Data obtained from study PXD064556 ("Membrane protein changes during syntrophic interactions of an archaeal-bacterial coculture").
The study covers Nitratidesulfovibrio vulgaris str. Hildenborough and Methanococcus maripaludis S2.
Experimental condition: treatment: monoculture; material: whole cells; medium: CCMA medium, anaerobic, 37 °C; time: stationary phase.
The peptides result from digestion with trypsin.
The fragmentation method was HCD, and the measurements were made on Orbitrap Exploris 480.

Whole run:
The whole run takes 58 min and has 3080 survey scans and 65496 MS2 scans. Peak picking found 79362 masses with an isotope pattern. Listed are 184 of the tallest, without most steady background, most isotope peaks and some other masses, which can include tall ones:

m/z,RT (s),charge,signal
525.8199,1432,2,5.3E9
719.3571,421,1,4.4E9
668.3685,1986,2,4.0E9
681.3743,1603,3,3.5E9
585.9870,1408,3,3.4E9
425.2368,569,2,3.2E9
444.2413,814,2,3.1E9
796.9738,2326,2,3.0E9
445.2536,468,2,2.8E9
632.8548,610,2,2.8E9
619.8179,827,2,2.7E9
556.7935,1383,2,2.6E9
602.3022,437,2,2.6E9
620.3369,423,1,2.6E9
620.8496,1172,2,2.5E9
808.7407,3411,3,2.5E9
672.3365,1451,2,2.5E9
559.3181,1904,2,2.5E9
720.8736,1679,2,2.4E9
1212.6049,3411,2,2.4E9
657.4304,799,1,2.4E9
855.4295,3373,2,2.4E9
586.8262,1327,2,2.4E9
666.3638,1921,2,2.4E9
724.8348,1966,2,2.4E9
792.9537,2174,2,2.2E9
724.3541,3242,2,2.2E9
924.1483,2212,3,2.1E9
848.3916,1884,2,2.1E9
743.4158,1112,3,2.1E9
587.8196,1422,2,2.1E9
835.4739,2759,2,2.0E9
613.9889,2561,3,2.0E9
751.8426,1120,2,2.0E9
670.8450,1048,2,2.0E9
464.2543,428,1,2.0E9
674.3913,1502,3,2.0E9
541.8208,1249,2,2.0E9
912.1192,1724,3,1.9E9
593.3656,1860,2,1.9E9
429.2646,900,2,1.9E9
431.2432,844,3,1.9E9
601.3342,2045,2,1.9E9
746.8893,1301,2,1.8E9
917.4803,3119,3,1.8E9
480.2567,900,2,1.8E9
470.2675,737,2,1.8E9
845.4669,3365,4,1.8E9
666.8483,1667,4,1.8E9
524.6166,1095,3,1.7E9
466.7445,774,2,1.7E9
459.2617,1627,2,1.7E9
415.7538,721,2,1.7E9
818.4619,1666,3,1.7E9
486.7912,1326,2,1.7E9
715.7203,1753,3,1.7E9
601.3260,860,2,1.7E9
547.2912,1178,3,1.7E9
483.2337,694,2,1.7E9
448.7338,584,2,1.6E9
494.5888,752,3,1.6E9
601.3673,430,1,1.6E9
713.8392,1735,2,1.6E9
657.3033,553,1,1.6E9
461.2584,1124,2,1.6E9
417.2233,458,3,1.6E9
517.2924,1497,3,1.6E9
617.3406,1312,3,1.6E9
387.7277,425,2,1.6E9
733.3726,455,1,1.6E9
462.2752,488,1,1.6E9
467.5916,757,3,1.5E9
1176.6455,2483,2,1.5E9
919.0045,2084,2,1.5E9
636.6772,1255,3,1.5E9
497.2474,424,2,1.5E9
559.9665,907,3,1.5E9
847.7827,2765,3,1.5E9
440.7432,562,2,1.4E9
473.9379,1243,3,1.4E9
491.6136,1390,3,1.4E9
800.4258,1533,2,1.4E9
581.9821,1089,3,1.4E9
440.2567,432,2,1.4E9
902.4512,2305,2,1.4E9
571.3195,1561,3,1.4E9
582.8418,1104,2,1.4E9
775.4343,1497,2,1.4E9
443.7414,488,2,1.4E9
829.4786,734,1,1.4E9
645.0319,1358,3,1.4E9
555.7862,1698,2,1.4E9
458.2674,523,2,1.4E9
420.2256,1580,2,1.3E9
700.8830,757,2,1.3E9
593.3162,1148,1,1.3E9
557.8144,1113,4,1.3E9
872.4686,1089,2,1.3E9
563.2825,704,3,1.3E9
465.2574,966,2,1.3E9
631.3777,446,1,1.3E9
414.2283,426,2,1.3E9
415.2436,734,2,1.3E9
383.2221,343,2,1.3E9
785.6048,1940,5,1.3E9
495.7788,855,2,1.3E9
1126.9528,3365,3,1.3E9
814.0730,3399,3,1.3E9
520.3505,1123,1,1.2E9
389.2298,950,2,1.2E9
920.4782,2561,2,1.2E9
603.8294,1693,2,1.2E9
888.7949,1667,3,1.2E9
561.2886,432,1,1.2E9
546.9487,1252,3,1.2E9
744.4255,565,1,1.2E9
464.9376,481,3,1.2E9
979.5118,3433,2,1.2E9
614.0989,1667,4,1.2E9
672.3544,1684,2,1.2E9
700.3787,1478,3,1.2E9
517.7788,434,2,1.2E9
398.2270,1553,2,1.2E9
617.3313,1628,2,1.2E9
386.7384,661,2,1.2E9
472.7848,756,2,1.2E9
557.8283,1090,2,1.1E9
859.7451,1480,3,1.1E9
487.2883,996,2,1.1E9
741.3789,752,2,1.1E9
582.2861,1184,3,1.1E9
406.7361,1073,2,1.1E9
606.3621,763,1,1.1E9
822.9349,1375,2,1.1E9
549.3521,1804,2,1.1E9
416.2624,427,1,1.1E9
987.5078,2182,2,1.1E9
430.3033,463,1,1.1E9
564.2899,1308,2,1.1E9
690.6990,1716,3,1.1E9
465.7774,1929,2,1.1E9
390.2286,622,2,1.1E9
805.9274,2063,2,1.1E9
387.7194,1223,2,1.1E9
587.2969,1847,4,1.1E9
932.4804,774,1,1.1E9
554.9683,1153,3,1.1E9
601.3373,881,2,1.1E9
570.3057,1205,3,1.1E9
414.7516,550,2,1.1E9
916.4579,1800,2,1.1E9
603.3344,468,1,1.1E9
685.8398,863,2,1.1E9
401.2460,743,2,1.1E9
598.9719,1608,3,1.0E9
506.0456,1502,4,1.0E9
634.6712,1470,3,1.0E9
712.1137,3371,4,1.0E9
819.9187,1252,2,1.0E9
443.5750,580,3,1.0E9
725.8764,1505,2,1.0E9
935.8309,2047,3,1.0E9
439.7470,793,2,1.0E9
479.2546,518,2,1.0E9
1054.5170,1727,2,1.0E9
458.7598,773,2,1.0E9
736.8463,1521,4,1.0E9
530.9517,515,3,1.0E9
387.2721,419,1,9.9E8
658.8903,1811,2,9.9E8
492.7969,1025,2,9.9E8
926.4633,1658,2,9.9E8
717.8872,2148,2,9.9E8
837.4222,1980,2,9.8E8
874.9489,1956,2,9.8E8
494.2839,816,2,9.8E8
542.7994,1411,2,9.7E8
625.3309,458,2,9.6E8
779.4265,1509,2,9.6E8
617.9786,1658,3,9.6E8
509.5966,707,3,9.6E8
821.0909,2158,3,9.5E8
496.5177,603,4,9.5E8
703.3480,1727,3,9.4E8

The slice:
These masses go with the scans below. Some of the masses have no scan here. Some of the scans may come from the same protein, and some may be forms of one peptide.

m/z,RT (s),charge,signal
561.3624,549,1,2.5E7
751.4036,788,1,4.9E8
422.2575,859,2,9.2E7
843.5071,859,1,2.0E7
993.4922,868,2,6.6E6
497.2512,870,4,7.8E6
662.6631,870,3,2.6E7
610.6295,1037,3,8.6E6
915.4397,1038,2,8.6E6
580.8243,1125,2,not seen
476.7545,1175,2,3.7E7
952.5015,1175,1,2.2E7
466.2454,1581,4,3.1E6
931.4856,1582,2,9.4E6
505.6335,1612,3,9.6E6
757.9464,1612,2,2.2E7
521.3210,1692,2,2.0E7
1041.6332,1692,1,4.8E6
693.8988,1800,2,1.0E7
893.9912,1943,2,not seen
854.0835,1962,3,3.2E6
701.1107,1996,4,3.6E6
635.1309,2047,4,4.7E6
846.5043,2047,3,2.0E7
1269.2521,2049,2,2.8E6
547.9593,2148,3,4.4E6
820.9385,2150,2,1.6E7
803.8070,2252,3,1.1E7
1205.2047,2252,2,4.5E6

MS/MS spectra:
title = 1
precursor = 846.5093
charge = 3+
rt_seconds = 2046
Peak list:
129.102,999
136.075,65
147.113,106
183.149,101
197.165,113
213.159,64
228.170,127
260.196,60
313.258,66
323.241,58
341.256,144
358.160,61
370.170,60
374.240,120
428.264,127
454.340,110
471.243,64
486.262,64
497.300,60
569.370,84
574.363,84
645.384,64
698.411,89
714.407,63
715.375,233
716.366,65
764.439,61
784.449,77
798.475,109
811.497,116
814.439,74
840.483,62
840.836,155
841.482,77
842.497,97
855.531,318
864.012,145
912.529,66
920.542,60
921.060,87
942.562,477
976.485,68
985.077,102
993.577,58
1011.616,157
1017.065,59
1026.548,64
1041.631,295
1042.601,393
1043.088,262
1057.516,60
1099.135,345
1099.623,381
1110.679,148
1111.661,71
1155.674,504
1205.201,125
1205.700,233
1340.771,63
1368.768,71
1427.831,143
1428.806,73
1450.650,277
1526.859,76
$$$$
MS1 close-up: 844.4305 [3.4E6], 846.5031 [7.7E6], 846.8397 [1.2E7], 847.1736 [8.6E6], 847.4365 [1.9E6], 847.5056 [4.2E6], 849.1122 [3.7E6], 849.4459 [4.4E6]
Peaks accounted for:
147.11 → y1 +K
260.20 → y2 +L
374.24 → y3 +N
574.36 → y5 +SI
645.38 → y6 +A
855.53 → y8 +PL
428.26 → y8^2
942.56 → y9 +S
1041.63 → y10 +V
1340.77 → y13 +GNK
1427.83 → y14 +S
714.41 → y14^2
864.01 → y17^2 +TVV
920.54 → y18^2 +I
985.08 → y19^2 +E
1042.60 → y20^2 +D
1099.14 → y21^2 +L
1155.67 → y22^2 +I
1205.20 → y23^2 +V
228.17 → b2 +KV
341.26 → b3 +I
454.34 → b4 +L
569.37 → b5 +D
698.41 → b6 +E
811.50 → b7 +I
912.53 → b8 +T
1011.62 → b9 +V
1110.68 → b10 +V
1368.77 → b13 +SGN
798.48 → b15^2 +KV
129.10 → y1-H2O
323.24 → b3-H2O
497.30 → b9-H2O^2
313.26 → a3
840.48 → p-H2O^3
840.84 → p-NH3^3
213.16 → int(VI)
358.16 → int(LDE)
471.24 → int(ILDE)
1205.70 → y23^2+i
Best candidate: KVILDEITVVSGNKVSPLASINLK
Confidence: confident, 99%

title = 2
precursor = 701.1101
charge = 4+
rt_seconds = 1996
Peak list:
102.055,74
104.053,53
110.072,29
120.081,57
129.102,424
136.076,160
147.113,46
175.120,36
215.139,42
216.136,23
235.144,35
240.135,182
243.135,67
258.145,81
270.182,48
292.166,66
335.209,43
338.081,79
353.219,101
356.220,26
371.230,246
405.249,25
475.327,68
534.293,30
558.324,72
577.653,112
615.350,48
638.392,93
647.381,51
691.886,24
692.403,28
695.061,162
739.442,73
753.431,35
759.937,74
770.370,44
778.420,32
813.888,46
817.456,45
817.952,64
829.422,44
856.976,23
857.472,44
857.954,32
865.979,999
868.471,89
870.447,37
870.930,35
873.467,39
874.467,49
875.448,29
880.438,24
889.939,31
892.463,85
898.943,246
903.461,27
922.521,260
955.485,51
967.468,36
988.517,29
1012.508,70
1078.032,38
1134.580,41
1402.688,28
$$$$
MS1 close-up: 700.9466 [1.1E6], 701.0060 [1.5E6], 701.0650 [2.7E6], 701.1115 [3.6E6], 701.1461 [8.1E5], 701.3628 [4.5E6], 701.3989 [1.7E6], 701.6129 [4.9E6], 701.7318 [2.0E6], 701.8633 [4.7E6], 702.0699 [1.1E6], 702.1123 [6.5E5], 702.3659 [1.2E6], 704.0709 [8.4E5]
Peaks accounted for:
147.11 → y1 +K
475.33 → y4 +SKI
638.39 → y5 +Y
739.44 → y6 +T
868.47 → y7 +E
1402.69 → y11
770.37 → y12^2 +H
813.89 → y13^2 +S
898.94 → y15^2 +GL
955.49 → y16^2 +I
1012.51 → y17^2 +N
1078.03 → y18^2 +M
1134.58 → y19^2 +I
292.17 → b2 +YK
405.25 → b3 +L
534.29 → b4 +E
647.38 → b5 +I
778.42 → b6 +M
892.46 → b7 +N
829.42 → b14^2
967.47 → b16^2 +FE
129.10 → y1-H2O
889.94 → y15-H2O^2
875.45 → b7-NH3
988.52 → b8-NH3
240.14 → int(GLS-H2O)
258.15 → int(GLS)
353.22 → int(KLE-H2O)
356.22 → int(LEI)
371.23 → int(KLE)
102.06 → Imm-E
104.05 → Imm-M
110.07 → Imm-H
120.08 → Imm-F
136.08 → Imm-Y
Best candidate: YKLEIMNIGLSHEEFEETYSKIK
Confidence: confident, 99%

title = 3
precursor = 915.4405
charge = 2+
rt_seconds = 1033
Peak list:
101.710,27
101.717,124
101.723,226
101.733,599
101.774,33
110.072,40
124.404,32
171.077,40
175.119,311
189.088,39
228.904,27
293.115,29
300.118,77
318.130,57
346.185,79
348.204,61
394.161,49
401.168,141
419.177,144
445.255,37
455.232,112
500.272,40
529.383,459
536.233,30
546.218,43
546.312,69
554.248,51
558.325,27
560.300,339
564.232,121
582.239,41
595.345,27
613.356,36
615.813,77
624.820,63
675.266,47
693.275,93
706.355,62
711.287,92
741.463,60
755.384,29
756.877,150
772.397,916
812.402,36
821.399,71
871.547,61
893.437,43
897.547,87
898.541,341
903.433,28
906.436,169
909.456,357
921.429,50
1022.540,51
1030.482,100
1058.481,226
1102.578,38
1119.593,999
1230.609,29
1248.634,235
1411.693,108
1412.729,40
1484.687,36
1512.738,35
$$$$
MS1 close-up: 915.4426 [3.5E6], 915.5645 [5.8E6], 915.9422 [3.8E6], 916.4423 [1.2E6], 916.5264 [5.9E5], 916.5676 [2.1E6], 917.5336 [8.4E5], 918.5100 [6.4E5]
Peaks accounted for:
175.12 → y1 +R
346.19 → y3 +GN
445.26 → y4 +V
772.40 → y7 +PET
909.46 → y8 +H
455.23 → y8^2
1022.54 → y9 +I
1119.59 → y10 +P
560.30 → y10^2
1248.63 → y11 +E
624.82 → y11^2
1411.69 → y12 +Y
706.36 → y12^2
1512.74 → y13 +T
756.88 → y13^2
821.40 → y14^2 +E
189.09 → b2 +ST
318.13 → b3 +E
419.18 → b4 +T
582.24 → b5 +Y
711.29 → b6 +E
921.43 → b8 +PI
1058.48 → b9 +H
1484.69 → b13
615.81 → y11-H2O^2
171.08 → b2-H2O
300.12 → b3-H2O
401.17 → b4-H2O
564.23 → b5-H2O
693.28 → b6-H2O
554.25 → a5
1030.48 → a9
906.44 → p-H2O^2
293.12 → int(YE)
348.20 → int(PIH)
394.16 → int(ETY)
110.07 → Imm-H
Best candidate: STETYEPIHPETVGNR
Confidence: confident, 99%

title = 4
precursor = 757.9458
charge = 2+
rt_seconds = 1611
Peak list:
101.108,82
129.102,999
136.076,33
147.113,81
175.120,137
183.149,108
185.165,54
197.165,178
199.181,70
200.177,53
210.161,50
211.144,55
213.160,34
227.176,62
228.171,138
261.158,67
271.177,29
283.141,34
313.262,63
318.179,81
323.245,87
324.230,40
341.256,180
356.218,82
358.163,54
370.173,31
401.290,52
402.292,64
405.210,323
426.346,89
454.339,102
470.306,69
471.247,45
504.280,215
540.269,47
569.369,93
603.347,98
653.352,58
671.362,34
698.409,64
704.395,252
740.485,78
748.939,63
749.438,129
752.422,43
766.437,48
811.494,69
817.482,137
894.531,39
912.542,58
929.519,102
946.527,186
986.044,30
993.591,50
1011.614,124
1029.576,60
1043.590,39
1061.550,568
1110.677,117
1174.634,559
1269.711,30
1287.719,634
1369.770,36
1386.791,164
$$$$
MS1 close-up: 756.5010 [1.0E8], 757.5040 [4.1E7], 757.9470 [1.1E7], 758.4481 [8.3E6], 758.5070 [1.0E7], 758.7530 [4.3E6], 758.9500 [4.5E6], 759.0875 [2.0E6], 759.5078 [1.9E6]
Compared with scan 1, this peptide measures about 1022.63 Da lighter. Recurring here: that scan's b4, b5, b6, b7, b8, b9, b10 and y1. Moved by the same mass: that scan's y14 to 405.21 (y4 here).
Peaks accounted for:
147.11 → y1 +K
261.16 → y2 +N
318.18 → y3 +G
405.21 → y4 +S
504.28 → y5 +V
603.35 → y6 +V
704.40 → y7 +T
817.48 → y8 +I
946.53 → y9 +E
1061.55 → y10 +D
1174.63 → y11 +L
1287.72 → y12 +I
1386.79 → y13 +V
228.17 → b2 +KV
341.26 → b3 +I
454.34 → b4 +L
569.37 → b5 +D
698.41 → b6 +E
811.49 → b7 +I
912.54 → b8 +T
1011.61 → b9 +V
1110.68 → b10 +V
129.10 → y1-H2O
1269.71 → y12-H2O
1369.77 → y13-NH3
210.16 → b2-H2O
211.14 → b2-NH3
323.25 → b3-H2O
324.23 → b3-NH3
894.53 → b8-H2O
993.59 → b9-H2O
101.11 → a1
200.18 → a2
313.26 → a3
426.35 → a4
748.94 → p-H2O^2
749.44 → p-NH3^2
185.17 → int(VI-CO)
199.18 → int(IL-CO)
213.16 → int(VI)
227.18 → int(IL)
358.16 → int(LDE)
471.25 → int(ILDE)
Best candidate: KVILDEITVVSGNK
Confidence: confident, 99%

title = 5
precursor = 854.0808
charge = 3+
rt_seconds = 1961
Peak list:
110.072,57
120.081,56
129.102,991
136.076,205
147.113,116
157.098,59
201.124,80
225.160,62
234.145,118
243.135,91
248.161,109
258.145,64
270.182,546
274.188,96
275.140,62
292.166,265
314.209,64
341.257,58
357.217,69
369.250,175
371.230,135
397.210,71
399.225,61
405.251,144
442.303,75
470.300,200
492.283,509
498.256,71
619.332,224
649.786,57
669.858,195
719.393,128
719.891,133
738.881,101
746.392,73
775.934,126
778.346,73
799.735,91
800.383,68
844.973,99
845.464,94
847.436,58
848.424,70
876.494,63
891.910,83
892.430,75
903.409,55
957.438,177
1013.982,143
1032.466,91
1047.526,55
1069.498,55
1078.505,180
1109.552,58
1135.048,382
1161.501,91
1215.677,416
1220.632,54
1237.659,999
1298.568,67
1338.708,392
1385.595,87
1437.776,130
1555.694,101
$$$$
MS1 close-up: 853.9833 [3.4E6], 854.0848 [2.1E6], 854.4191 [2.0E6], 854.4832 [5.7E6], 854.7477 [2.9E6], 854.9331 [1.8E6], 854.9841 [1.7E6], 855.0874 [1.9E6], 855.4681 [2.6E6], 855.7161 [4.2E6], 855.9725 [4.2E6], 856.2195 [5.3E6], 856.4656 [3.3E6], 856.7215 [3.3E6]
Compared with scan 2, this peptide measures about 241.19 Da lighter. The peaks in common include that scan's b2, b3 and y1. Shifted by that mass, divided by the ion's charge: scan 2's y5 to 397.21 (y3 here), y6 to 498.26 (y4 here), y11 to 1161.50 (y9 here), y12^2 to 649.79 (y10^2 here), y15^2 to 778.35 (y13^2 here).
Peaks accounted for:
147.11 → y1 +K
234.15 → y2 +S
397.21 → y3 +Y
498.26 → y4 +T
903.41 → y7 +FEE
1032.47 → y8 +E
1161.50 → y9 +E
1298.57 → y10 +H
649.79 → y10^2
1385.60 → y11 +S
1555.69 → y13 +GL
778.35 → y13^2
891.91 → y15^2 +NI
957.44 → y16^2 +M
1013.98 → y17^2 +I
1078.51 → y18^2 +E
1135.05 → y19^2 +L
292.17 → b2 +YK
405.25 → b3 +L
129.10 → y1-H2O
1069.50 → y18-H2O^2
275.14 → b2-NH3
258.15 → int(GLS)
371.23 → int(KLE)
110.07 → Imm-H
120.08 → Imm-F
136.08 → Imm-Y
Best candidate: YKLEIMNIGLSHEEFEETYSK
Confidence: confident, 99%
Another precursor seems to contribute: GVIVTPYTLRDPFTK, charge 2, m/z 853.98; its peaks: b2 157.10, y2 248.16, b3 270.18, b4 369.25, b5 470.30, y4 492.28, y7 876.49, b11 1215.68, y10 1237.66, y11 1338.71, y12 1437.78

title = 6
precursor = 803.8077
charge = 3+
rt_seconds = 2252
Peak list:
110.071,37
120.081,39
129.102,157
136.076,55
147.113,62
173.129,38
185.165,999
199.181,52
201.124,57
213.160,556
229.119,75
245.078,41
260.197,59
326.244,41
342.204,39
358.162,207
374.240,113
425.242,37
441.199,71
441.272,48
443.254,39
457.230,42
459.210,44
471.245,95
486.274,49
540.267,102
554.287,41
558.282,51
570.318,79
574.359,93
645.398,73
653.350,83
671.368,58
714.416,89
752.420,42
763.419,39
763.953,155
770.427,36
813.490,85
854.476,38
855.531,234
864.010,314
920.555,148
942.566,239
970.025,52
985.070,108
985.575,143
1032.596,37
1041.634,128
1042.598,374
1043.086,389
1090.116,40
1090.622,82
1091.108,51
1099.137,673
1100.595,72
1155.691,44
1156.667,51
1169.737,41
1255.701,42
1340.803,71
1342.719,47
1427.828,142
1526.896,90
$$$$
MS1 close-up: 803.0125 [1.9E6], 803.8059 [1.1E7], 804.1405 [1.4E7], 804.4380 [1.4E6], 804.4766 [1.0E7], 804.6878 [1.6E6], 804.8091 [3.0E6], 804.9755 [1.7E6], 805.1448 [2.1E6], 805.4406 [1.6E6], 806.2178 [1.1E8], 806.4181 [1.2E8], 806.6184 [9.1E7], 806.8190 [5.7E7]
Compared with scan 1, this peptide measures about 128.10 Da lighter. Shared peaks include scan 1's y10, y14, y14^2, y17^2, y18^2, y19^2, y20^2 and y21^2. Shifted by that mass: scan 1's b4 to 326.24 (b3 here), b5 to 441.27 (b4 here), b6 to 570.32 (b5 here).
Peaks accounted for:
147.11 → y1 +K
260.20 → y2 +L
374.24 → y3 +N
574.36 → y5 +SI
645.40 → y6 +A
855.53 → y8 +PL
942.57 → y9 +S
1041.63 → y10 +V
1169.74 → y11 +K
1340.80 → y13 +GN
1427.83 → y14 +S
714.42 → y14^2
1526.90 → y15 +V
763.95 → y15^2
813.49 → y16^2 +V
864.01 → y17^2 +T
920.56 → y18^2 +I
985.07 → y19^2 +E
1042.60 → y20^2 +D
1099.14 → y21^2 +L
213.16 → b2 +VI
326.24 → b3 +L
441.27 → b4 +D
570.32 → b5 +E
129.10 → y1-H2O
1090.12 → y21-H2O^2
1090.62 → y21-NH3^2
185.17 → a2
173.13 → int(TV-CO)
201.12 → int(TV)
229.12 → int(LD)
245.08 → int(DE)
342.20 → int(ILD)
358.16 → int(LDE)
443.25 → int(EITV)
459.21 → int(DEIT)
471.25 → int(ILDE)
985.58 → y19^2+i
Best candidate: VILDEITVVSGNKVSPLASINLK
Confidence: confident, 99%

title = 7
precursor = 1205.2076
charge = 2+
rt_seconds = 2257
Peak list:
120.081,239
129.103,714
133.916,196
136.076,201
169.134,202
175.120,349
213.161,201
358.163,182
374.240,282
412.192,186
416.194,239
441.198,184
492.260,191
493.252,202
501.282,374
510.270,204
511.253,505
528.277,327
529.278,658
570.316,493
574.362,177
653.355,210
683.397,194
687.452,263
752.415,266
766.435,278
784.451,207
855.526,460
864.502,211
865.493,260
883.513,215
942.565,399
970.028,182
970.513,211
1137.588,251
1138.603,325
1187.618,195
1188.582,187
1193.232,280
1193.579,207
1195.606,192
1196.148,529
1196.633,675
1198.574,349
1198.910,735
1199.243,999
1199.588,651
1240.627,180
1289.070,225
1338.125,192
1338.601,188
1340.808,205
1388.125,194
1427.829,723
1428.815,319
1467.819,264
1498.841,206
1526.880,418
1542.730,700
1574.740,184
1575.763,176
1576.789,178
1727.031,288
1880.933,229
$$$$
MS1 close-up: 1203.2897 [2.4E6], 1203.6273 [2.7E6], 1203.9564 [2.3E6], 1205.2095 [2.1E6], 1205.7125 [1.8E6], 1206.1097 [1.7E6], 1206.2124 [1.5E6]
The same neutral mass as scan 6, at another charge and at about the same time. Shared peaks include scan 6's b5, y3, y5, y8, y9, y13, y14 and y15.
Peaks accounted for:
374.24 → y3 +NLK
574.36 → y5 +SI
855.53 → y8 +PLA
942.57 → y9 +S
1340.81 → y13
1427.83 → y14 +S
1526.88 → y15 +V
1727.03 → y17 +TV
213.16 → b2 +VI
570.32 → b5 +LDE
683.40 → b6 +I
784.45 → b7 +T
883.51 → b8 +V
1467.82 → b14
129.10 → y1-H2O
766.44 → b7-H2O
865.49 → b8-H2O
358.16 → int(LDE)
Best candidate: VILDEITVVSGNKVSPLASINLK
Confidence: confident, 99%

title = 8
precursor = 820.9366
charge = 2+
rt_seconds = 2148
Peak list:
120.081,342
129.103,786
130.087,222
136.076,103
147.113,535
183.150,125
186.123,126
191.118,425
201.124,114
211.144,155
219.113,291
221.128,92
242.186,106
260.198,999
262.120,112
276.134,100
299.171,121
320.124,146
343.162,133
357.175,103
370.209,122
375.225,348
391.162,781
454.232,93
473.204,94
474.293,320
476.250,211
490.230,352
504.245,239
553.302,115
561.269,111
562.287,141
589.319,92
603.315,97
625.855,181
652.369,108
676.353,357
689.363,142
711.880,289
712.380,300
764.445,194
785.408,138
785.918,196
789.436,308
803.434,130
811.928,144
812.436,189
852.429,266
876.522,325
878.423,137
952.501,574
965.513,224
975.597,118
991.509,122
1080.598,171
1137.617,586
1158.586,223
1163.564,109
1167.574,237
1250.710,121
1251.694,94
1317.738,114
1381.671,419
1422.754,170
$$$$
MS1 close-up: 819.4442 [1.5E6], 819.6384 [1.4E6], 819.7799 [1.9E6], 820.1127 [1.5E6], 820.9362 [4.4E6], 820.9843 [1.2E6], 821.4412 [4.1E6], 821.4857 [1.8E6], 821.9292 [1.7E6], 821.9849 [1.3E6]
Peaks accounted for:
147.11 → y1 +K
260.20 → y2 +L
375.23 → y3 +D
474.29 → y4 +V
589.32 → y5 +D
676.35 → y6 +S
789.44 → y7 +I
952.50 → y8 +Y
1080.60 → y9 +K
1137.62 → y10 +G
1250.71 → y11 +L
625.86 → y11^2
1422.75 → y13 +GD
711.88 → y13^2
785.41 → y14^2 +F
219.11 → b2 +AF
276.13 → b3 +G
391.16 → b4 +D
504.25 → b5 +L
561.27 → b6 +G
689.36 → b7 +K
852.43 → b8 +Y
965.51 → b9 +I
1167.57 → b11 +SD
1381.67 → b13 +VD
129.10 → y1-H2O
130.09 → y1-NH3
242.19 → y2-H2O
191.12 → a2
476.25 → a5
811.93 → p-H2O^2
186.12 → int(GK)
201.12 → int(IS)
320.12 → int(FGD)
343.16 → int(GDLG)
120.08 → Imm-F
136.08 → Imm-Y
712.38 → y13^2+i
812.44 → p-H2O^2+i
Best candidate: AFGDLGKYISDVDLK
Confidence: confident, 99%

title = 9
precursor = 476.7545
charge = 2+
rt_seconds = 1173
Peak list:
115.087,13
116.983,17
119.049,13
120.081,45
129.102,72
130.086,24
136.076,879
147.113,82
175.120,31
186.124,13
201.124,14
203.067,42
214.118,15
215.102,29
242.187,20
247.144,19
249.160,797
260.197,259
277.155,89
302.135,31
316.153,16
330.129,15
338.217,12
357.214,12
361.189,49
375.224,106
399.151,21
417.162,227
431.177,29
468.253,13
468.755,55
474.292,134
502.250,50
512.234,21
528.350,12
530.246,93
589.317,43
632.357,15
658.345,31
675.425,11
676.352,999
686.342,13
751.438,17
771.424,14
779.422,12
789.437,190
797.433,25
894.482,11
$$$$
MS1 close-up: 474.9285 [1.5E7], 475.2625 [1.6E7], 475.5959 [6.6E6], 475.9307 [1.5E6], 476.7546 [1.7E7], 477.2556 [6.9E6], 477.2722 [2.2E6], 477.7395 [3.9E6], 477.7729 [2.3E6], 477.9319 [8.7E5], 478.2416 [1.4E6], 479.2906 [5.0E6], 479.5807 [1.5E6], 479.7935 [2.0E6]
Against scan 8, the neutral mass is about 688.36 Da lighter. The peaks in common include that scan's y1, y2, y3, y4, y5, y6 and y7. Moved by the same mass: scan 8's b9 to 277.16 (b2 here).
Peaks accounted for:
147.11 → y1 +K
260.20 → y2 +L
375.22 → y3 +D
474.29 → y4 +V
589.32 → y5 +D
676.35 → y6 +S
789.44 → y7 +I
277.16 → b2 +YI
129.10 → y1-H2O
130.09 → y1-NH3
242.19 → y2-H2O
357.21 → y3-H2O
658.35 → y6-H2O
771.42 → y7-H2O
249.16 → a2
201.12 → int(IS)
203.07 → int(SD)
215.10 → int(DV)
302.14 → int(SDV)
316.15 → int(ISD)
330.13 → int(DVD)
417.16 → int(SDVD)
136.08 → Imm-Y
Best candidate: YISDVDLK
Confidence: confident, 99%

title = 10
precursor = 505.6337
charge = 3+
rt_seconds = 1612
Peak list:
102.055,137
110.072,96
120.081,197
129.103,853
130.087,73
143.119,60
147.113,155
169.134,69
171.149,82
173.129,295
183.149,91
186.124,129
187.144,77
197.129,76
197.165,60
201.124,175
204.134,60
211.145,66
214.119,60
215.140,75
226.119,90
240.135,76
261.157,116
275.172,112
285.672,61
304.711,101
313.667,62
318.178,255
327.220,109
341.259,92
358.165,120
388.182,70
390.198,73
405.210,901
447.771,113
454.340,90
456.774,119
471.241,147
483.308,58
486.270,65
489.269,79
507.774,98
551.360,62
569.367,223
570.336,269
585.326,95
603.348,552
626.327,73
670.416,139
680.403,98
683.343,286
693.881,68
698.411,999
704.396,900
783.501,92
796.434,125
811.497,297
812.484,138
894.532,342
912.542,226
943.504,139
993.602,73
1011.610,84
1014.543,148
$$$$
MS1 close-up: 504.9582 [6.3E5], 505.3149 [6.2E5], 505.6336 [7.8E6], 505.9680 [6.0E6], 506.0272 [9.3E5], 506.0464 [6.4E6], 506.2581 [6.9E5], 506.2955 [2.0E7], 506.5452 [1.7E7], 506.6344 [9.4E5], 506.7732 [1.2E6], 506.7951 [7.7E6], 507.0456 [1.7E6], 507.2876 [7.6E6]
The same neutral mass as scan 4, in a different charge state and at about the same time. The peaks in common include that scan's b8, b9, y1, y2, y3, y4, y6 and y7.
Peaks accounted for:
147.11 → y1 +K
261.16 → y2 +N
318.18 → y3 +G
405.21 → y4 +S
603.35 → y6 +VV
704.40 → y7 +T
341.26 → b3 +KVI
454.34 → b4 +L
569.37 → b5 +D
698.41 → b6 +E
811.50 → b7 +I
912.54 → b8 +T
456.77 → b8^2
1011.61 → b9 +V
129.10 → y1-H2O
130.09 → y1-NH3
388.18 → y4-NH3
486.27 → y5-H2O
211.15 → b2-NH3
551.36 → b5-H2O
680.40 → b6-H2O
894.53 → b8-H2O
447.77 → b8-H2O^2
993.60 → b9-H2O
670.42 → a6
783.50 → a7
173.13 → int(TV-CO)
187.14 → int(IT-CO)
197.13 → int(IT-H2O)
201.12 → int(TV)
215.14 → int(IT)
102.06 → Imm-E
Best candidate: KVILDEITVVSGNK
Confidence: confident, 99%

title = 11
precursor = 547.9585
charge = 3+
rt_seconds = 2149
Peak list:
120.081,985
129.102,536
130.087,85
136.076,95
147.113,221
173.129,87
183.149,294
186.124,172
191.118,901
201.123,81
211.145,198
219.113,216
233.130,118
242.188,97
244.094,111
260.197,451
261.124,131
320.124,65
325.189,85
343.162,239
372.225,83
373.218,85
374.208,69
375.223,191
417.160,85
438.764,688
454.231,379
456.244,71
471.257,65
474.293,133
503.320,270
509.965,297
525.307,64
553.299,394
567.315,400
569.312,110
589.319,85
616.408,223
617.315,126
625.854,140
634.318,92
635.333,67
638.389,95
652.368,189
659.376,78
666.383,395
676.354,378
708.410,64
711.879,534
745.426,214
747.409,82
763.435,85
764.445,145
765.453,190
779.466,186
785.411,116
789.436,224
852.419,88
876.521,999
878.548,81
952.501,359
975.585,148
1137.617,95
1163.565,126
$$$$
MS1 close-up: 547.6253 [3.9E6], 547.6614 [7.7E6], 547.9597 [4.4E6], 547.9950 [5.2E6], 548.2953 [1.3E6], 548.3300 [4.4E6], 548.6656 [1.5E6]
Peaks accounted for:
147.11 → y1 +K
260.20 → y2 +L
375.22 → y3 +D
474.29 → y4 +V
589.32 → y5 +D
676.35 → y6 +S
789.44 → y7 +I
952.50 → y8 +Y
1137.62 → y10 +GK
569.31 → y10^2
625.85 → y11^2 +L
711.88 → y13^2 +GD
785.41 → y14^2 +F
219.11 → b2 +AF
852.42 → b8
129.10 → y1-H2O
130.09 → y1-NH3
242.19 → y2-H2O
191.12 → a2
320.12 → int(FGD)
343.16 → int(GDLG)
417.16 → int(SDVD)
120.08 → Imm-F
136.08 → Imm-Y
Best candidate: AFGDLGKYISDVDLK with an M+1 precursor
Confidence: confident, 99%

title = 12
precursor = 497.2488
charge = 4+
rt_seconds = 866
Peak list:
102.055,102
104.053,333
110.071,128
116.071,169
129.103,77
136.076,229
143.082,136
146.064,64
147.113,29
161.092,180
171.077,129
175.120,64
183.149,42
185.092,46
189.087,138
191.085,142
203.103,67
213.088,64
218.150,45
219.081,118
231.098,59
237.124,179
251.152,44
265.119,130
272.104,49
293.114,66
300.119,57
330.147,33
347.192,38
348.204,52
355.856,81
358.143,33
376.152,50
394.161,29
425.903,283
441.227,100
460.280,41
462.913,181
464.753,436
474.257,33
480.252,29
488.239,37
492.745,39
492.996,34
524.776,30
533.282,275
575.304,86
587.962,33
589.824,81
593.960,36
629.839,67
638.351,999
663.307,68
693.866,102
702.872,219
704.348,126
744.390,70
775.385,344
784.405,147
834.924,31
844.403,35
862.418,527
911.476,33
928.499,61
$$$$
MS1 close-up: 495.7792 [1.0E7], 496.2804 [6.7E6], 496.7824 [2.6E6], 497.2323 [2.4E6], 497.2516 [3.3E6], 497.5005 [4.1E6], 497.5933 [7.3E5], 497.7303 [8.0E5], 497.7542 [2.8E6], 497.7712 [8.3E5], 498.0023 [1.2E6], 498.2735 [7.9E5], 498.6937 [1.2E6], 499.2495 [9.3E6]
Relative to scan 3, the neutral mass is about 156.10 Da heavier. The peaks in common include scan 3's b2 and y1. Shifted by that mass, divided by the ion's charge: that scan's y7 to 928.50 (y8 here), y8^2 to 533.28 (y9^2 here), y10^2 to 638.35 (y11^2 here), y11^2 to 702.87 (y12^2 here), y12^2 to 784.41 (y13^2 here).
Peaks accounted for:
175.12 → y1 +R
928.50 → y8
464.75 → y8^2
533.28 → y9^2 +H
355.86 → y9^3
589.82 → y10^2 +I
638.35 → y11^2 +P
425.90 → y11^3
702.87 → y12^2 +E
784.41 → y13^2 +Y
834.92 → y14^2 +T
189.09 → b2 +ST
911.48 → y8-NH3
629.84 → y11-NH3^2
693.87 → y12-H2O^2
171.08 → b2-H2O
300.12 → b3-H2O
161.09 → a2
492.75 → p-H2O^4
493.00 → p-NH3^4
203.10 → int(TE-CO)
213.09 → int(TE-H2O)
231.10 → int(TE)
237.12 → int(TY-CO)
251.15 → int(IH)
265.12 → int(TY)
293.11 → int(YE)
348.20 → int(PIH)
376.15 → int(ETY-H2O)
394.16 → int(ETY)
102.06 → Imm-E
110.07 → Imm-H
136.08 → Imm-Y
Best candidate: STETYEPIHPETVGNRR
Confidence: confident, 99%

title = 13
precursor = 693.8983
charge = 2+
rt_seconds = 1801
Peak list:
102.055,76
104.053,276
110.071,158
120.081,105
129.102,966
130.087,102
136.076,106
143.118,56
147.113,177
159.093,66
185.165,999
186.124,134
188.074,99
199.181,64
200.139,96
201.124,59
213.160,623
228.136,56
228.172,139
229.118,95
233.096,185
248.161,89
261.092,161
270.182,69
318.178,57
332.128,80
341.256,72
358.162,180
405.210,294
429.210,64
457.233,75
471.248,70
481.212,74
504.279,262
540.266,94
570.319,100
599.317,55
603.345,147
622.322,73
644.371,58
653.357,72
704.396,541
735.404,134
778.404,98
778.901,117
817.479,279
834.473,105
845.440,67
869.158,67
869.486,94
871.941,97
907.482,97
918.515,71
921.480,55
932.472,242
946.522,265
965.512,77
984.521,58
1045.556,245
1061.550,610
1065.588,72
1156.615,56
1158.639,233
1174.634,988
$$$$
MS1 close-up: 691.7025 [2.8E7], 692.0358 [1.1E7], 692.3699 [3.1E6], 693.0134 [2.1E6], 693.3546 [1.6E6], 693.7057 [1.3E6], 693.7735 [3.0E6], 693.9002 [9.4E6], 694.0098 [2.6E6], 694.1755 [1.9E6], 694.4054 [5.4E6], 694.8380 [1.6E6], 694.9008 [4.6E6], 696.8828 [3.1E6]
Against scan 4, this peptide measures about 128.10 Da lighter. The peaks in common include that scan's y4, y5, y6, y7, y8, y9, y10 and y11. Shifted by that mass: scan 4's b3 to 213.16 (b2 here), b6 to 570.32 (b5 here).
Peaks accounted for:
147.11 → y1 +K
318.18 → y3 +GN
405.21 → y4 +S
504.28 → y5 +V
603.35 → y6 +V
704.40 → y7 +T
817.48 → y8 +I
946.52 → y9 +E
1061.55 → y10 +D
1174.63 → y11 +L
213.16 → b2 +VI
570.32 → b5 +LDE
129.10 → y1-H2O
130.09 → y1-NH3
1156.62 → y11-H2O
185.17 → a2
201.12 → int(TV)
229.12 → int(LD)
358.16 → int(LDE)
471.25 → int(ILDE)
102.06 → Imm-E
Best candidate: VILDEITVVSGNK
Confidence: confident, 99%
Another precursor seems to contribute: VKIISEIEEIGR, charge 2, m/z 693.41; its peaks: b2 228.17, b3 341.26, y7 845.44, y8 932.47, y9 1045.56, y10 1158.64

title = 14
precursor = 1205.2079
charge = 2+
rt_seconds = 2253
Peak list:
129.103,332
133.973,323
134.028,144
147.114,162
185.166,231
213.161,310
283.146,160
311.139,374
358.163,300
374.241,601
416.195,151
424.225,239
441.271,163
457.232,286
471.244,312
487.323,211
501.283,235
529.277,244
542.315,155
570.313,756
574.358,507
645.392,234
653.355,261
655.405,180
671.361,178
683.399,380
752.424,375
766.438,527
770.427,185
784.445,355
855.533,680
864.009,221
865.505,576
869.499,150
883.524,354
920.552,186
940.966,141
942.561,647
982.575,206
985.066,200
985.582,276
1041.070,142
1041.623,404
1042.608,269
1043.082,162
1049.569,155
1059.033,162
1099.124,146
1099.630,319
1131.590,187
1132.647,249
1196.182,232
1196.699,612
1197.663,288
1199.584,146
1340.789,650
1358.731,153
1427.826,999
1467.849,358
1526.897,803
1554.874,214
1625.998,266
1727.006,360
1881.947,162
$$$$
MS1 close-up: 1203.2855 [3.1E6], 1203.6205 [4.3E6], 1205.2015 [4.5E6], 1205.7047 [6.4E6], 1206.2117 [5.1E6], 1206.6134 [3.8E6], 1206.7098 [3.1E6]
Same neutral mass as scan 6, at another charge and at about the same time. Shared peaks include that scan's y10, y13, y14, y15, y17^2, y18^2, y19^2 and y21^2.
Peaks accounted for:
147.11 → y1 +K
374.24 → y3 +NL
487.32 → y4 +I
574.36 → y5 +S
645.39 → y6 +A
855.53 → y8 +PL
942.56 → y9 +S
1041.62 → y10 +V
1340.79 → y13 +GNK
1427.83 → y14 +S
1526.90 → y15 +V
1727.01 → y17 +TV
864.01 → y17^2
920.55 → y18^2 +I
985.07 → y19^2 +E
1099.12 → y21^2 +LD
213.16 → b2 +VI
441.27 → b4 +LD
570.31 → b5 +E
683.40 → b6 +I
784.45 → b7 +T
883.52 → b8 +V
982.58 → b9 +V
1467.85 → b14
1554.87 → b15 +S
129.10 → y1-H2O
766.44 → b7-H2O
865.51 → b8-H2O
185.17 → a2
542.32 → a5
655.41 → a6
1196.18 → p-H2O^2
1196.70 → p-NH3^2
358.16 → int(LDE)
471.24 → int(ILDE)
1099.63 → y21^2+i
Best candidate: VILDEITVVSGNKVSPLASINLK
Confidence: confident, 99%

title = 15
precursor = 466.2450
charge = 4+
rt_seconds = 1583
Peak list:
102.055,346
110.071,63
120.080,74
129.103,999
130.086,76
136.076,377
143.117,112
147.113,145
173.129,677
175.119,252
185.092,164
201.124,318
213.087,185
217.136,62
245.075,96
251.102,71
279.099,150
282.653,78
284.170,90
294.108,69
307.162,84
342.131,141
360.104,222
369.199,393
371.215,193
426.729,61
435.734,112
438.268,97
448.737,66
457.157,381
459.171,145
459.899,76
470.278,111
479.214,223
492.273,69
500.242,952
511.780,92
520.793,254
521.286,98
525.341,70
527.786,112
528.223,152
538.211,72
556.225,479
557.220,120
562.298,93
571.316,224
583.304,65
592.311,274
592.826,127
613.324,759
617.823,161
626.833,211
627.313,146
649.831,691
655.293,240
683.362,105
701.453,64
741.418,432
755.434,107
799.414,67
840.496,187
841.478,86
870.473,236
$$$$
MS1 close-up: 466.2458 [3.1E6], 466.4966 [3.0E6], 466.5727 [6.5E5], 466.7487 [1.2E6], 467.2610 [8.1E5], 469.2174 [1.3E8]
Peaks accounted for:
147.11 → y1 +K
284.17 → y2 +H
525.34 → y4 +KL
755.43 → y6 +TE
870.47 → y7 +D
435.73 → y7^2
492.27 → y8^2 +I
520.79 → y9^2 +G
571.32 → y10^2 +T
592.31 → y15^3
201.12 → b2 +SL
479.21 → b4 +YD
129.10 → y1-H2O
130.09 → y1-NH3
426.73 → y7-H2O^2
511.78 → y9-H2O^2
562.30 → y10-H2O^2
626.83 → y11-H2O^2
627.31 → y11-NH3^2
683.36 → y12-H2O^2
173.13 → a2
102.06 → Imm-E
110.07 → Imm-H
136.08 → Imm-Y
Best candidate: SLYDIETGIDTEKLHK
Confidence: confident, 99%

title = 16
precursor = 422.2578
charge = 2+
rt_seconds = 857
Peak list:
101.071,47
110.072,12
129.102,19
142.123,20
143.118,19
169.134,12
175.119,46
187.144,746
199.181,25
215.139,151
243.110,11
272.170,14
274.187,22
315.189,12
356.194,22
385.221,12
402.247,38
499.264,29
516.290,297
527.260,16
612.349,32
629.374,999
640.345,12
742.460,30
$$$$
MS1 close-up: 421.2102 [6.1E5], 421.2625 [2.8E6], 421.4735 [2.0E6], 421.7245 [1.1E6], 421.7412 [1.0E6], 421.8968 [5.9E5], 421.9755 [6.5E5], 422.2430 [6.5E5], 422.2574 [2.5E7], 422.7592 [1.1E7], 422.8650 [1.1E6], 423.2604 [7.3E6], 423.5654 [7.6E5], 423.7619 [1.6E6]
Peaks accounted for:
175.12 → y1 +R
274.19 → y2 +V
402.25 → y3 +Q
516.29 → y4 +N
629.37 → y5 +I
315.19 → y5^2
742.46 → y6 +I
215.14 → b2 +TI
385.22 → y3-NH3
499.26 → y4-NH3
612.35 → y5-NH3
187.14 → a2
243.11 → int(NQ)
356.19 → int(INQ)
101.07 → Imm-Q
Best candidate: TIINQVR
Confidence: confident, 99%

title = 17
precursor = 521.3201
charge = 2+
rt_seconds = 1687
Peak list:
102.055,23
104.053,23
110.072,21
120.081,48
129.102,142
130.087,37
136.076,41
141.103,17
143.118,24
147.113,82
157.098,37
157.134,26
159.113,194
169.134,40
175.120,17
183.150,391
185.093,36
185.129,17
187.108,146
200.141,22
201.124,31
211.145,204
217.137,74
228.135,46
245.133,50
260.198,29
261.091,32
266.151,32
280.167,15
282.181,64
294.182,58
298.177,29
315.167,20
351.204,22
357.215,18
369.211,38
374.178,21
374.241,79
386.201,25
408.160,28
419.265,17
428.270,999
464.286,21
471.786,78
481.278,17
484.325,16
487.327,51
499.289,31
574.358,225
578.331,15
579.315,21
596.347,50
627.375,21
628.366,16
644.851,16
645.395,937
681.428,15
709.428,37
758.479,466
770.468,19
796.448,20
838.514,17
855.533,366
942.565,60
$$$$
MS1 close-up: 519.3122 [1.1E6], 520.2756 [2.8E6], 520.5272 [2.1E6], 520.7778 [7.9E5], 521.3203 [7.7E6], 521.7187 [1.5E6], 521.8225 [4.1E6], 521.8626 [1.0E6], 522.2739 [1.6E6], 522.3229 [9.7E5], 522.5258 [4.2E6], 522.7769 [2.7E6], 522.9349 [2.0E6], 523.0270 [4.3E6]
Against scan 7, the neutral mass is about 1367.77 Da lighter. Shared peaks include scan 7's y3, y5, y8 and y9.
Peaks accounted for:
147.11 → y1 +K
260.20 → y2 +L
374.24 → y3 +N
487.33 → y4 +I
574.36 → y5 +S
645.40 → y6 +A
758.48 → y7 +L
855.53 → y8 +P
428.27 → y8^2
942.57 → y9 +S
471.79 → y9^2
187.11 → b2 +VS
129.10 → y1-H2O
130.09 → y1-NH3
357.22 → y3-NH3
628.37 → y6-NH3
838.51 → y8-NH3
419.27 → y8-H2O^2
266.15 → b3-H2O
159.11 → a2
157.10 → int(SP-CO)
157.13 → int(LA-CO)
183.15 → int(PL-CO)
185.09 → int(SP)
185.13 → int(LA)
200.14 → int(IN-CO)
201.12 → int(SI)
211.15 → int(PL)
228.14 → int(IN)
280.17 → int(SPL-H2O)
282.18 → int(PLA)
298.18 → int(SPL)
315.17 → int(SIN)
386.20 → int(ASIN)
Best candidate: VSPLASINLK
Confidence: confident, 99%

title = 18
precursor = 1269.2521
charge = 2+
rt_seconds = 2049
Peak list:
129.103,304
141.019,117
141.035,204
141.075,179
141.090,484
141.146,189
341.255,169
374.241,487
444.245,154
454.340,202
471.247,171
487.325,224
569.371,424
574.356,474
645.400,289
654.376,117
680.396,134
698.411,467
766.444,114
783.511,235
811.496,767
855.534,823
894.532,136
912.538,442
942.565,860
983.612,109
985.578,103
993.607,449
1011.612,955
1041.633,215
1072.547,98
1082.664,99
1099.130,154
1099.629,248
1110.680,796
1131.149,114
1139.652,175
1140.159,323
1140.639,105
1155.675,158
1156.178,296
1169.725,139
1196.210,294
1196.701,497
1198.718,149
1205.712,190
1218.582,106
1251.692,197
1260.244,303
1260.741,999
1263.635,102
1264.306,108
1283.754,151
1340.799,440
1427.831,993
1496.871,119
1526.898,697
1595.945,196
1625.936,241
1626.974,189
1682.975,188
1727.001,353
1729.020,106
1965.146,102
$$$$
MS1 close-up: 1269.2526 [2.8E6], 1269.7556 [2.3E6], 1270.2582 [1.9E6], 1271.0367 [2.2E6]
Same neutral mass as scan 1, in a different charge state and at about the same time. Recurring here: that scan's y5, y8, y9, y10, y13, y14, y21^2 and y22^2.
Peaks accounted for:
374.24 → y3 +NLK
487.33 → y4 +I
574.36 → y5 +S
645.40 → y6 +A
855.53 → y8 +PL
942.57 → y9 +S
1041.63 → y10 +V
1169.73 → y11 +K
1340.80 → y13 +GN
1427.83 → y14 +S
1526.90 → y15 +V
1727.00 → y17 +TV
1099.13 → y21^2
1155.68 → y22^2 +I
341.26 → b3 +KVI
454.34 → b4 +L
569.37 → b5 +D
698.41 → b6 +E
811.50 → b7 +I
912.54 → b8 +T
1011.61 → b9 +V
1110.68 → b10 +V
1496.87 → b14
1595.95 → b15 +V
1682.98 → b16 +S
1139.65 → b22^2
1196.21 → b23^2 +L
129.10 → y1-H2O
1196.70 → y23-NH3^2
680.40 → b6-H2O
894.53 → b8-H2O
993.61 → b9-H2O
1131.15 → b22-NH3^2
983.61 → a9
1260.24 → p-H2O^2
1260.74 → p-NH3^2
471.25 → int(ILDE)
1099.63 → y21^2+i
1140.16 → b22^2+i
1156.18 → y22^2+i
Best candidate: KVILDEITVVSGNKVSPLASINLK
Confidence: confident, 99%

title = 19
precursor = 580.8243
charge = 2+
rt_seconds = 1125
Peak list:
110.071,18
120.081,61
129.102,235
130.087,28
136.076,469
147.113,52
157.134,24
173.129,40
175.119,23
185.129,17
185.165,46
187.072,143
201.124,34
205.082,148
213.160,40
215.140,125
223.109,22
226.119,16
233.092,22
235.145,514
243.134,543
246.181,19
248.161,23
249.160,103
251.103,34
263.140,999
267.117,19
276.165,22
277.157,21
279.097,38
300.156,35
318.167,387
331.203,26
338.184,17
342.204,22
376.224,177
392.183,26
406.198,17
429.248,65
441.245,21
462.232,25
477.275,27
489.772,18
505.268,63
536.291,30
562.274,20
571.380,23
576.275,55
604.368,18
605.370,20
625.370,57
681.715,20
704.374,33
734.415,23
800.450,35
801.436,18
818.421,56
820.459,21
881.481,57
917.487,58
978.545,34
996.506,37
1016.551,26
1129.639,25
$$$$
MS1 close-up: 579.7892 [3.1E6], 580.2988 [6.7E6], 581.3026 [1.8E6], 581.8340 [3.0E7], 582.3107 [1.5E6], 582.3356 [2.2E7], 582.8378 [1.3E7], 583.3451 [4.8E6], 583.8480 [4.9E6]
Peaks accounted for: none
Best candidate: not identified

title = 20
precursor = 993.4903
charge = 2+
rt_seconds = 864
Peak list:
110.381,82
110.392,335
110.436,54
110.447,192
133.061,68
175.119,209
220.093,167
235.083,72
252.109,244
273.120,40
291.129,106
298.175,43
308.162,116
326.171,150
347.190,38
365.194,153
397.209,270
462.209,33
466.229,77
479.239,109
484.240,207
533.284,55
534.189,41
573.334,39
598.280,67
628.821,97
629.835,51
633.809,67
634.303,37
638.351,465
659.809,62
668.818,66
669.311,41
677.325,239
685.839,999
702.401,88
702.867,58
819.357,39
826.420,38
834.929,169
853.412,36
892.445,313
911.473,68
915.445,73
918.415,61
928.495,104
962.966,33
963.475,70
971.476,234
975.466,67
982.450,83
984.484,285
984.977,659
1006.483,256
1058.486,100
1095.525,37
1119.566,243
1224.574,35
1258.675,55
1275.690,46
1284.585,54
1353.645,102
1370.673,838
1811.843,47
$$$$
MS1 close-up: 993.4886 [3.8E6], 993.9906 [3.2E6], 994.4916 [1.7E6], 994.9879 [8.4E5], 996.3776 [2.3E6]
The same neutral mass as scan 12, at another charge and at about the same time. Recurring here: scan 12's y1, y8, y9^2, y11^2, y12^2 and y14^2.
Peaks accounted for:
175.12 → y1 +R
702.40 → y6
928.50 → y8 +PE
533.28 → y9^2 +H
1275.69 → y11 +PI
638.35 → y11^2
702.87 → y12^2 +E
834.93 → y14^2 +TY
1058.49 → b9
1284.59 → b11 +PE
1811.84 → b16
911.47 → y8-NH3
1258.68 → y11-NH3
629.84 → y11-NH3^2
826.42 → y14-NH3^2
984.48 → p-H2O^2
984.98 → p-NH3^2
484.24 → int(PETVG)
598.28 → int(PETVGN)
Best candidate: STETYEPIHPETVGNRR
Confidence: fairly confident, 90%

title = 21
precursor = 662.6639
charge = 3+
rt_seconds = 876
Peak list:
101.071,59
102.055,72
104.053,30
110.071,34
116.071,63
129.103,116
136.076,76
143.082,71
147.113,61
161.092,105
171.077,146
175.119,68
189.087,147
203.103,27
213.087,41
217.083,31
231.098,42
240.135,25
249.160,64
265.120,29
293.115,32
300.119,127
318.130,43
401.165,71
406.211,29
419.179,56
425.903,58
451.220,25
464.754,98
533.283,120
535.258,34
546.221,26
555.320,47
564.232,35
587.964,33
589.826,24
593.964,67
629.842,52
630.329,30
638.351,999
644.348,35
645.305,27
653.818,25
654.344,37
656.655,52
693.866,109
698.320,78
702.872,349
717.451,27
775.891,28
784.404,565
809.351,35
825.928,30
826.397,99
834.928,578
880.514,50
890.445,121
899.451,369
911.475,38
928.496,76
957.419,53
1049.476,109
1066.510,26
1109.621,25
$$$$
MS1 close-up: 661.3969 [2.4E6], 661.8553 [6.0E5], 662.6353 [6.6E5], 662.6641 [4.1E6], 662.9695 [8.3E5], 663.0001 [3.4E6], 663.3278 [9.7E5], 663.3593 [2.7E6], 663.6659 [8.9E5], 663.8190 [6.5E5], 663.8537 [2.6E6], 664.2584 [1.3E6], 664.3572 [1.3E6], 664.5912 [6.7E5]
Same neutral mass as scan 12, in a different charge state and at about the same time. Shared peaks include that scan's y8, y8^2, y9^2, y10^2, y11^2, y12^2, y13^2 and y14^2.
Peaks accounted for:
175.12 → y1 +R
928.50 → y8
464.75 → y8^2
533.28 → y9^2 +H
589.83 → y10^2 +I
638.35 → y11^2 +P
702.87 → y12^2 +E
784.40 → y13^2 +Y
834.93 → y14^2 +T
899.45 → y15^2 +E
189.09 → b2 +ST
318.13 → b3 +E
419.18 → b4 +T
911.48 → y8-NH3
629.84 → y11-NH3^2
693.87 → y12-H2O^2
775.89 → y13-NH3^2
825.93 → y14-H2O^2
890.45 → y15-H2O^2
171.08 → b2-H2O
300.12 → b3-H2O
401.17 → b4-H2O
564.23 → b5-H2O
161.09 → a2
656.66 → p-H2O^3
203.10 → int(TE-CO)
213.09 → int(TE-H2O)
231.10 → int(TE)
265.12 → int(TY)
293.12 → int(YE)
102.06 → Imm-E
110.07 → Imm-H
136.08 → Imm-Y
Best candidate: STETYEPIHPETVGNRR
Confidence: confident, 99%
Another precursor seems to contribute: SETQYSKELIK, charge 2, m/z 663.36; its peaks: y1 147.11, b2 217.08, y6 717.45, y7 880.51, b9 1066.51, y9 1109.62

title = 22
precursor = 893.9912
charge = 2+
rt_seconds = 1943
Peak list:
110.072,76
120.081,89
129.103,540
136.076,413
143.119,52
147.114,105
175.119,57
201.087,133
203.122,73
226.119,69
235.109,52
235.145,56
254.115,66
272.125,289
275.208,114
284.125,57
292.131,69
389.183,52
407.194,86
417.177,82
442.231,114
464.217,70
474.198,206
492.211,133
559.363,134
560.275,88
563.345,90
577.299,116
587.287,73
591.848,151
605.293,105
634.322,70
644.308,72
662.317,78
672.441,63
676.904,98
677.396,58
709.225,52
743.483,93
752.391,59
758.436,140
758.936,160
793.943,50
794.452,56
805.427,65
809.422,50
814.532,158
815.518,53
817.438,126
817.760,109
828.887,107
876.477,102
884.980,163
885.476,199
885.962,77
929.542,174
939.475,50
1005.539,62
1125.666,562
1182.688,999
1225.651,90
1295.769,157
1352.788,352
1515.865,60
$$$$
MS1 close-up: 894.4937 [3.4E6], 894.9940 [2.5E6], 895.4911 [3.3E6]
Peaks accounted for:
147.11 → y1 +K
275.21 → y2 +K
559.36 → y5 +NAV
672.44 → y6 +I
743.48 → y7 +A
929.54 → y9 +DA
1125.67 → y11 +PV
563.35 → y11^2
1182.69 → y12 +G
591.85 → y12^2
1295.77 → y13 +L
1352.79 → y14 +G
676.90 → y14^2
1515.87 → y15 +Y
758.44 → y15^2
793.94 → y16^2 +A
201.09 → b2 +EA
272.13 → b3 +A
492.21 → b5 +YG
605.29 → b6 +L
662.32 → b7 +G
129.10 → y1-H2O
254.12 → b3-H2O
417.18 → b4-H2O
474.20 → b5-H2O
587.29 → b6-H2O
644.31 → b7-H2O
464.22 → a5
577.30 → a6
634.32 → a7
884.98 → p-H2O^2
885.48 → p-NH3^2
235.11 → int(AY)
292.13 → int(AYG)
136.08 → Imm-Y
758.94 → y15^2+i
Best candidate: EAAYGLGPVDAAINAVKK
Confidence: confident, 99%

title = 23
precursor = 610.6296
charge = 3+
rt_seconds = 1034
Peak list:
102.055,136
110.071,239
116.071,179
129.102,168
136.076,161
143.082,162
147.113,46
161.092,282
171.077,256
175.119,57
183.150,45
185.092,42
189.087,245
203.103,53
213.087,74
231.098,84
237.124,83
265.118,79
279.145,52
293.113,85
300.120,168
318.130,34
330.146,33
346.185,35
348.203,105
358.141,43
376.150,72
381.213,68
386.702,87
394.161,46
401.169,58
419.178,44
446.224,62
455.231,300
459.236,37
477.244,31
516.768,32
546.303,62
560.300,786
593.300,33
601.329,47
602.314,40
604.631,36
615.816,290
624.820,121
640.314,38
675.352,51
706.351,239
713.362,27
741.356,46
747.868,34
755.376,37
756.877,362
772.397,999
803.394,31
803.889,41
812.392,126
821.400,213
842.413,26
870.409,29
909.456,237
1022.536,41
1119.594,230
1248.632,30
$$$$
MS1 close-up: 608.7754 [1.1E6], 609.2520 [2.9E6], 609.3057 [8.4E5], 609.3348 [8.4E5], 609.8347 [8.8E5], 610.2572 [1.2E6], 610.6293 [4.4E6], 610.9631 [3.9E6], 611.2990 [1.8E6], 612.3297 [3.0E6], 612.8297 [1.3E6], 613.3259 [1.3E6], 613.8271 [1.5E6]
Same neutral mass as scan 3, in a different charge state and at about the same time. Recurring here: that scan's y9, y10, y10^2, y11, y11^2, y12^2, y13^2 and y14^2.
Peaks accounted for:
175.12 → y1 +R
346.19 → y3 +GN
546.30 → y5 +TV
772.40 → y7 +PE
386.70 → y7^2
909.46 → y8 +H
455.23 → y8^2
1022.54 → y9 +I
1119.59 → y10 +P
560.30 → y10^2
1248.63 → y11 +E
624.82 → y11^2
706.35 → y12^2 +Y
756.88 → y13^2 +T
821.40 → y14^2 +E
189.09 → b2 +ST
318.13 → b3 +E
419.18 → b4 +T
755.38 → y7-NH3
446.22 → y8-H2O^2
615.82 → y11-H2O^2
747.87 → y13-H2O^2
812.39 → y14-H2O^2
171.08 → b2-H2O
300.12 → b3-H2O
401.17 → b4-H2O
161.09 → a2
604.63 → p-H2O^3
203.10 → int(TE-CO)
213.09 → int(TE-H2O)
231.10 → int(TE)
237.12 → int(TY-CO)
265.12 → int(TY)
293.11 → int(YE)
348.20 → int(PIH)
376.15 → int(ETY-H2O)
394.16 → int(ETY)
477.24 → int(EPIH)
675.35 → int(PIHPET)
102.06 → Imm-E
110.07 → Imm-H
136.08 → Imm-Y
Best candidate: STETYEPIHPETVGNR
Confidence: confident, 99%

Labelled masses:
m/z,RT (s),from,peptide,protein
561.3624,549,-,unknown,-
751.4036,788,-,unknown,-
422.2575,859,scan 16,TIINQVR,cimA
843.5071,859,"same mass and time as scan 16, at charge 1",TIINQVR,cimA
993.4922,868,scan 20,STETYEPIHPETVGNRR,cimA
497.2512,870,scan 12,STETYEPIHPETVGNRR,cimA
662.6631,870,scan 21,STETYEPIHPETVGNRR,cimA
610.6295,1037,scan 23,STETYEPIHPETVGNR,cimA
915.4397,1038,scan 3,STETYEPIHPETVGNR,cimA
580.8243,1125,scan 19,unknown,-
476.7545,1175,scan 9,YISDVDLK,cimA
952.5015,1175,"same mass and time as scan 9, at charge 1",YISDVDLK,cimA
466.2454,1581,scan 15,SLYDIETGIDTEKLHK,cimA
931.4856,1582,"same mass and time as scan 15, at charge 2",SLYDIETGIDTEKLHK,cimA
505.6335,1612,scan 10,KVILDEITVVSGNK,cimA
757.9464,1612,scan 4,KVILDEITVVSGNK,cimA
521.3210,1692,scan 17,VSPLASINLK,cimA
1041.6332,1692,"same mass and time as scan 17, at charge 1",VSPLASINLK,cimA
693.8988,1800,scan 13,VILDEITVVSGNK,cimA
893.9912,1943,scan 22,EAAYGLGPVDAAINAVKK,cimA
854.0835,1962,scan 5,YKLEIMNIGLSHEEFEETYSK,cimA
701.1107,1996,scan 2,YKLEIMNIGLSHEEFEETYSKIK,cimA
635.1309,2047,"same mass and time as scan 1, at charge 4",KVILDEITVVSGNKVSPLASINLK,cimA
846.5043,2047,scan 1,KVILDEITVVSGNKVSPLASINLK,cimA
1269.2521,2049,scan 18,KVILDEITVVSGNKVSPLASINLK,cimA
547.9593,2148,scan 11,AFGDLGKYISDVDLK with an M+1 precursor,cimA
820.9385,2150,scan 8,AFGDLGKYISDVDLK,cimA
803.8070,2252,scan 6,VILDEITVVSGNKVSPLASINLK,cimA
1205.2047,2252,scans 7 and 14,VILDEITVVSGNKVSPLASINLK,cimA

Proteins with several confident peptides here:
- Scans 1, 2, 3, 4, 5, 6, 7, 8, 9, 10, 11, 12, 13, 14, 15, 16, 17, 18, 20, 21, 22 and 23: 14 peptides of Putative (R)-citramalate synthase CimA (cimA, Q6LYH3). These scans cover residues 239-254, 293-309, 324-368, 375-398 and 411-428 of its 492 residues.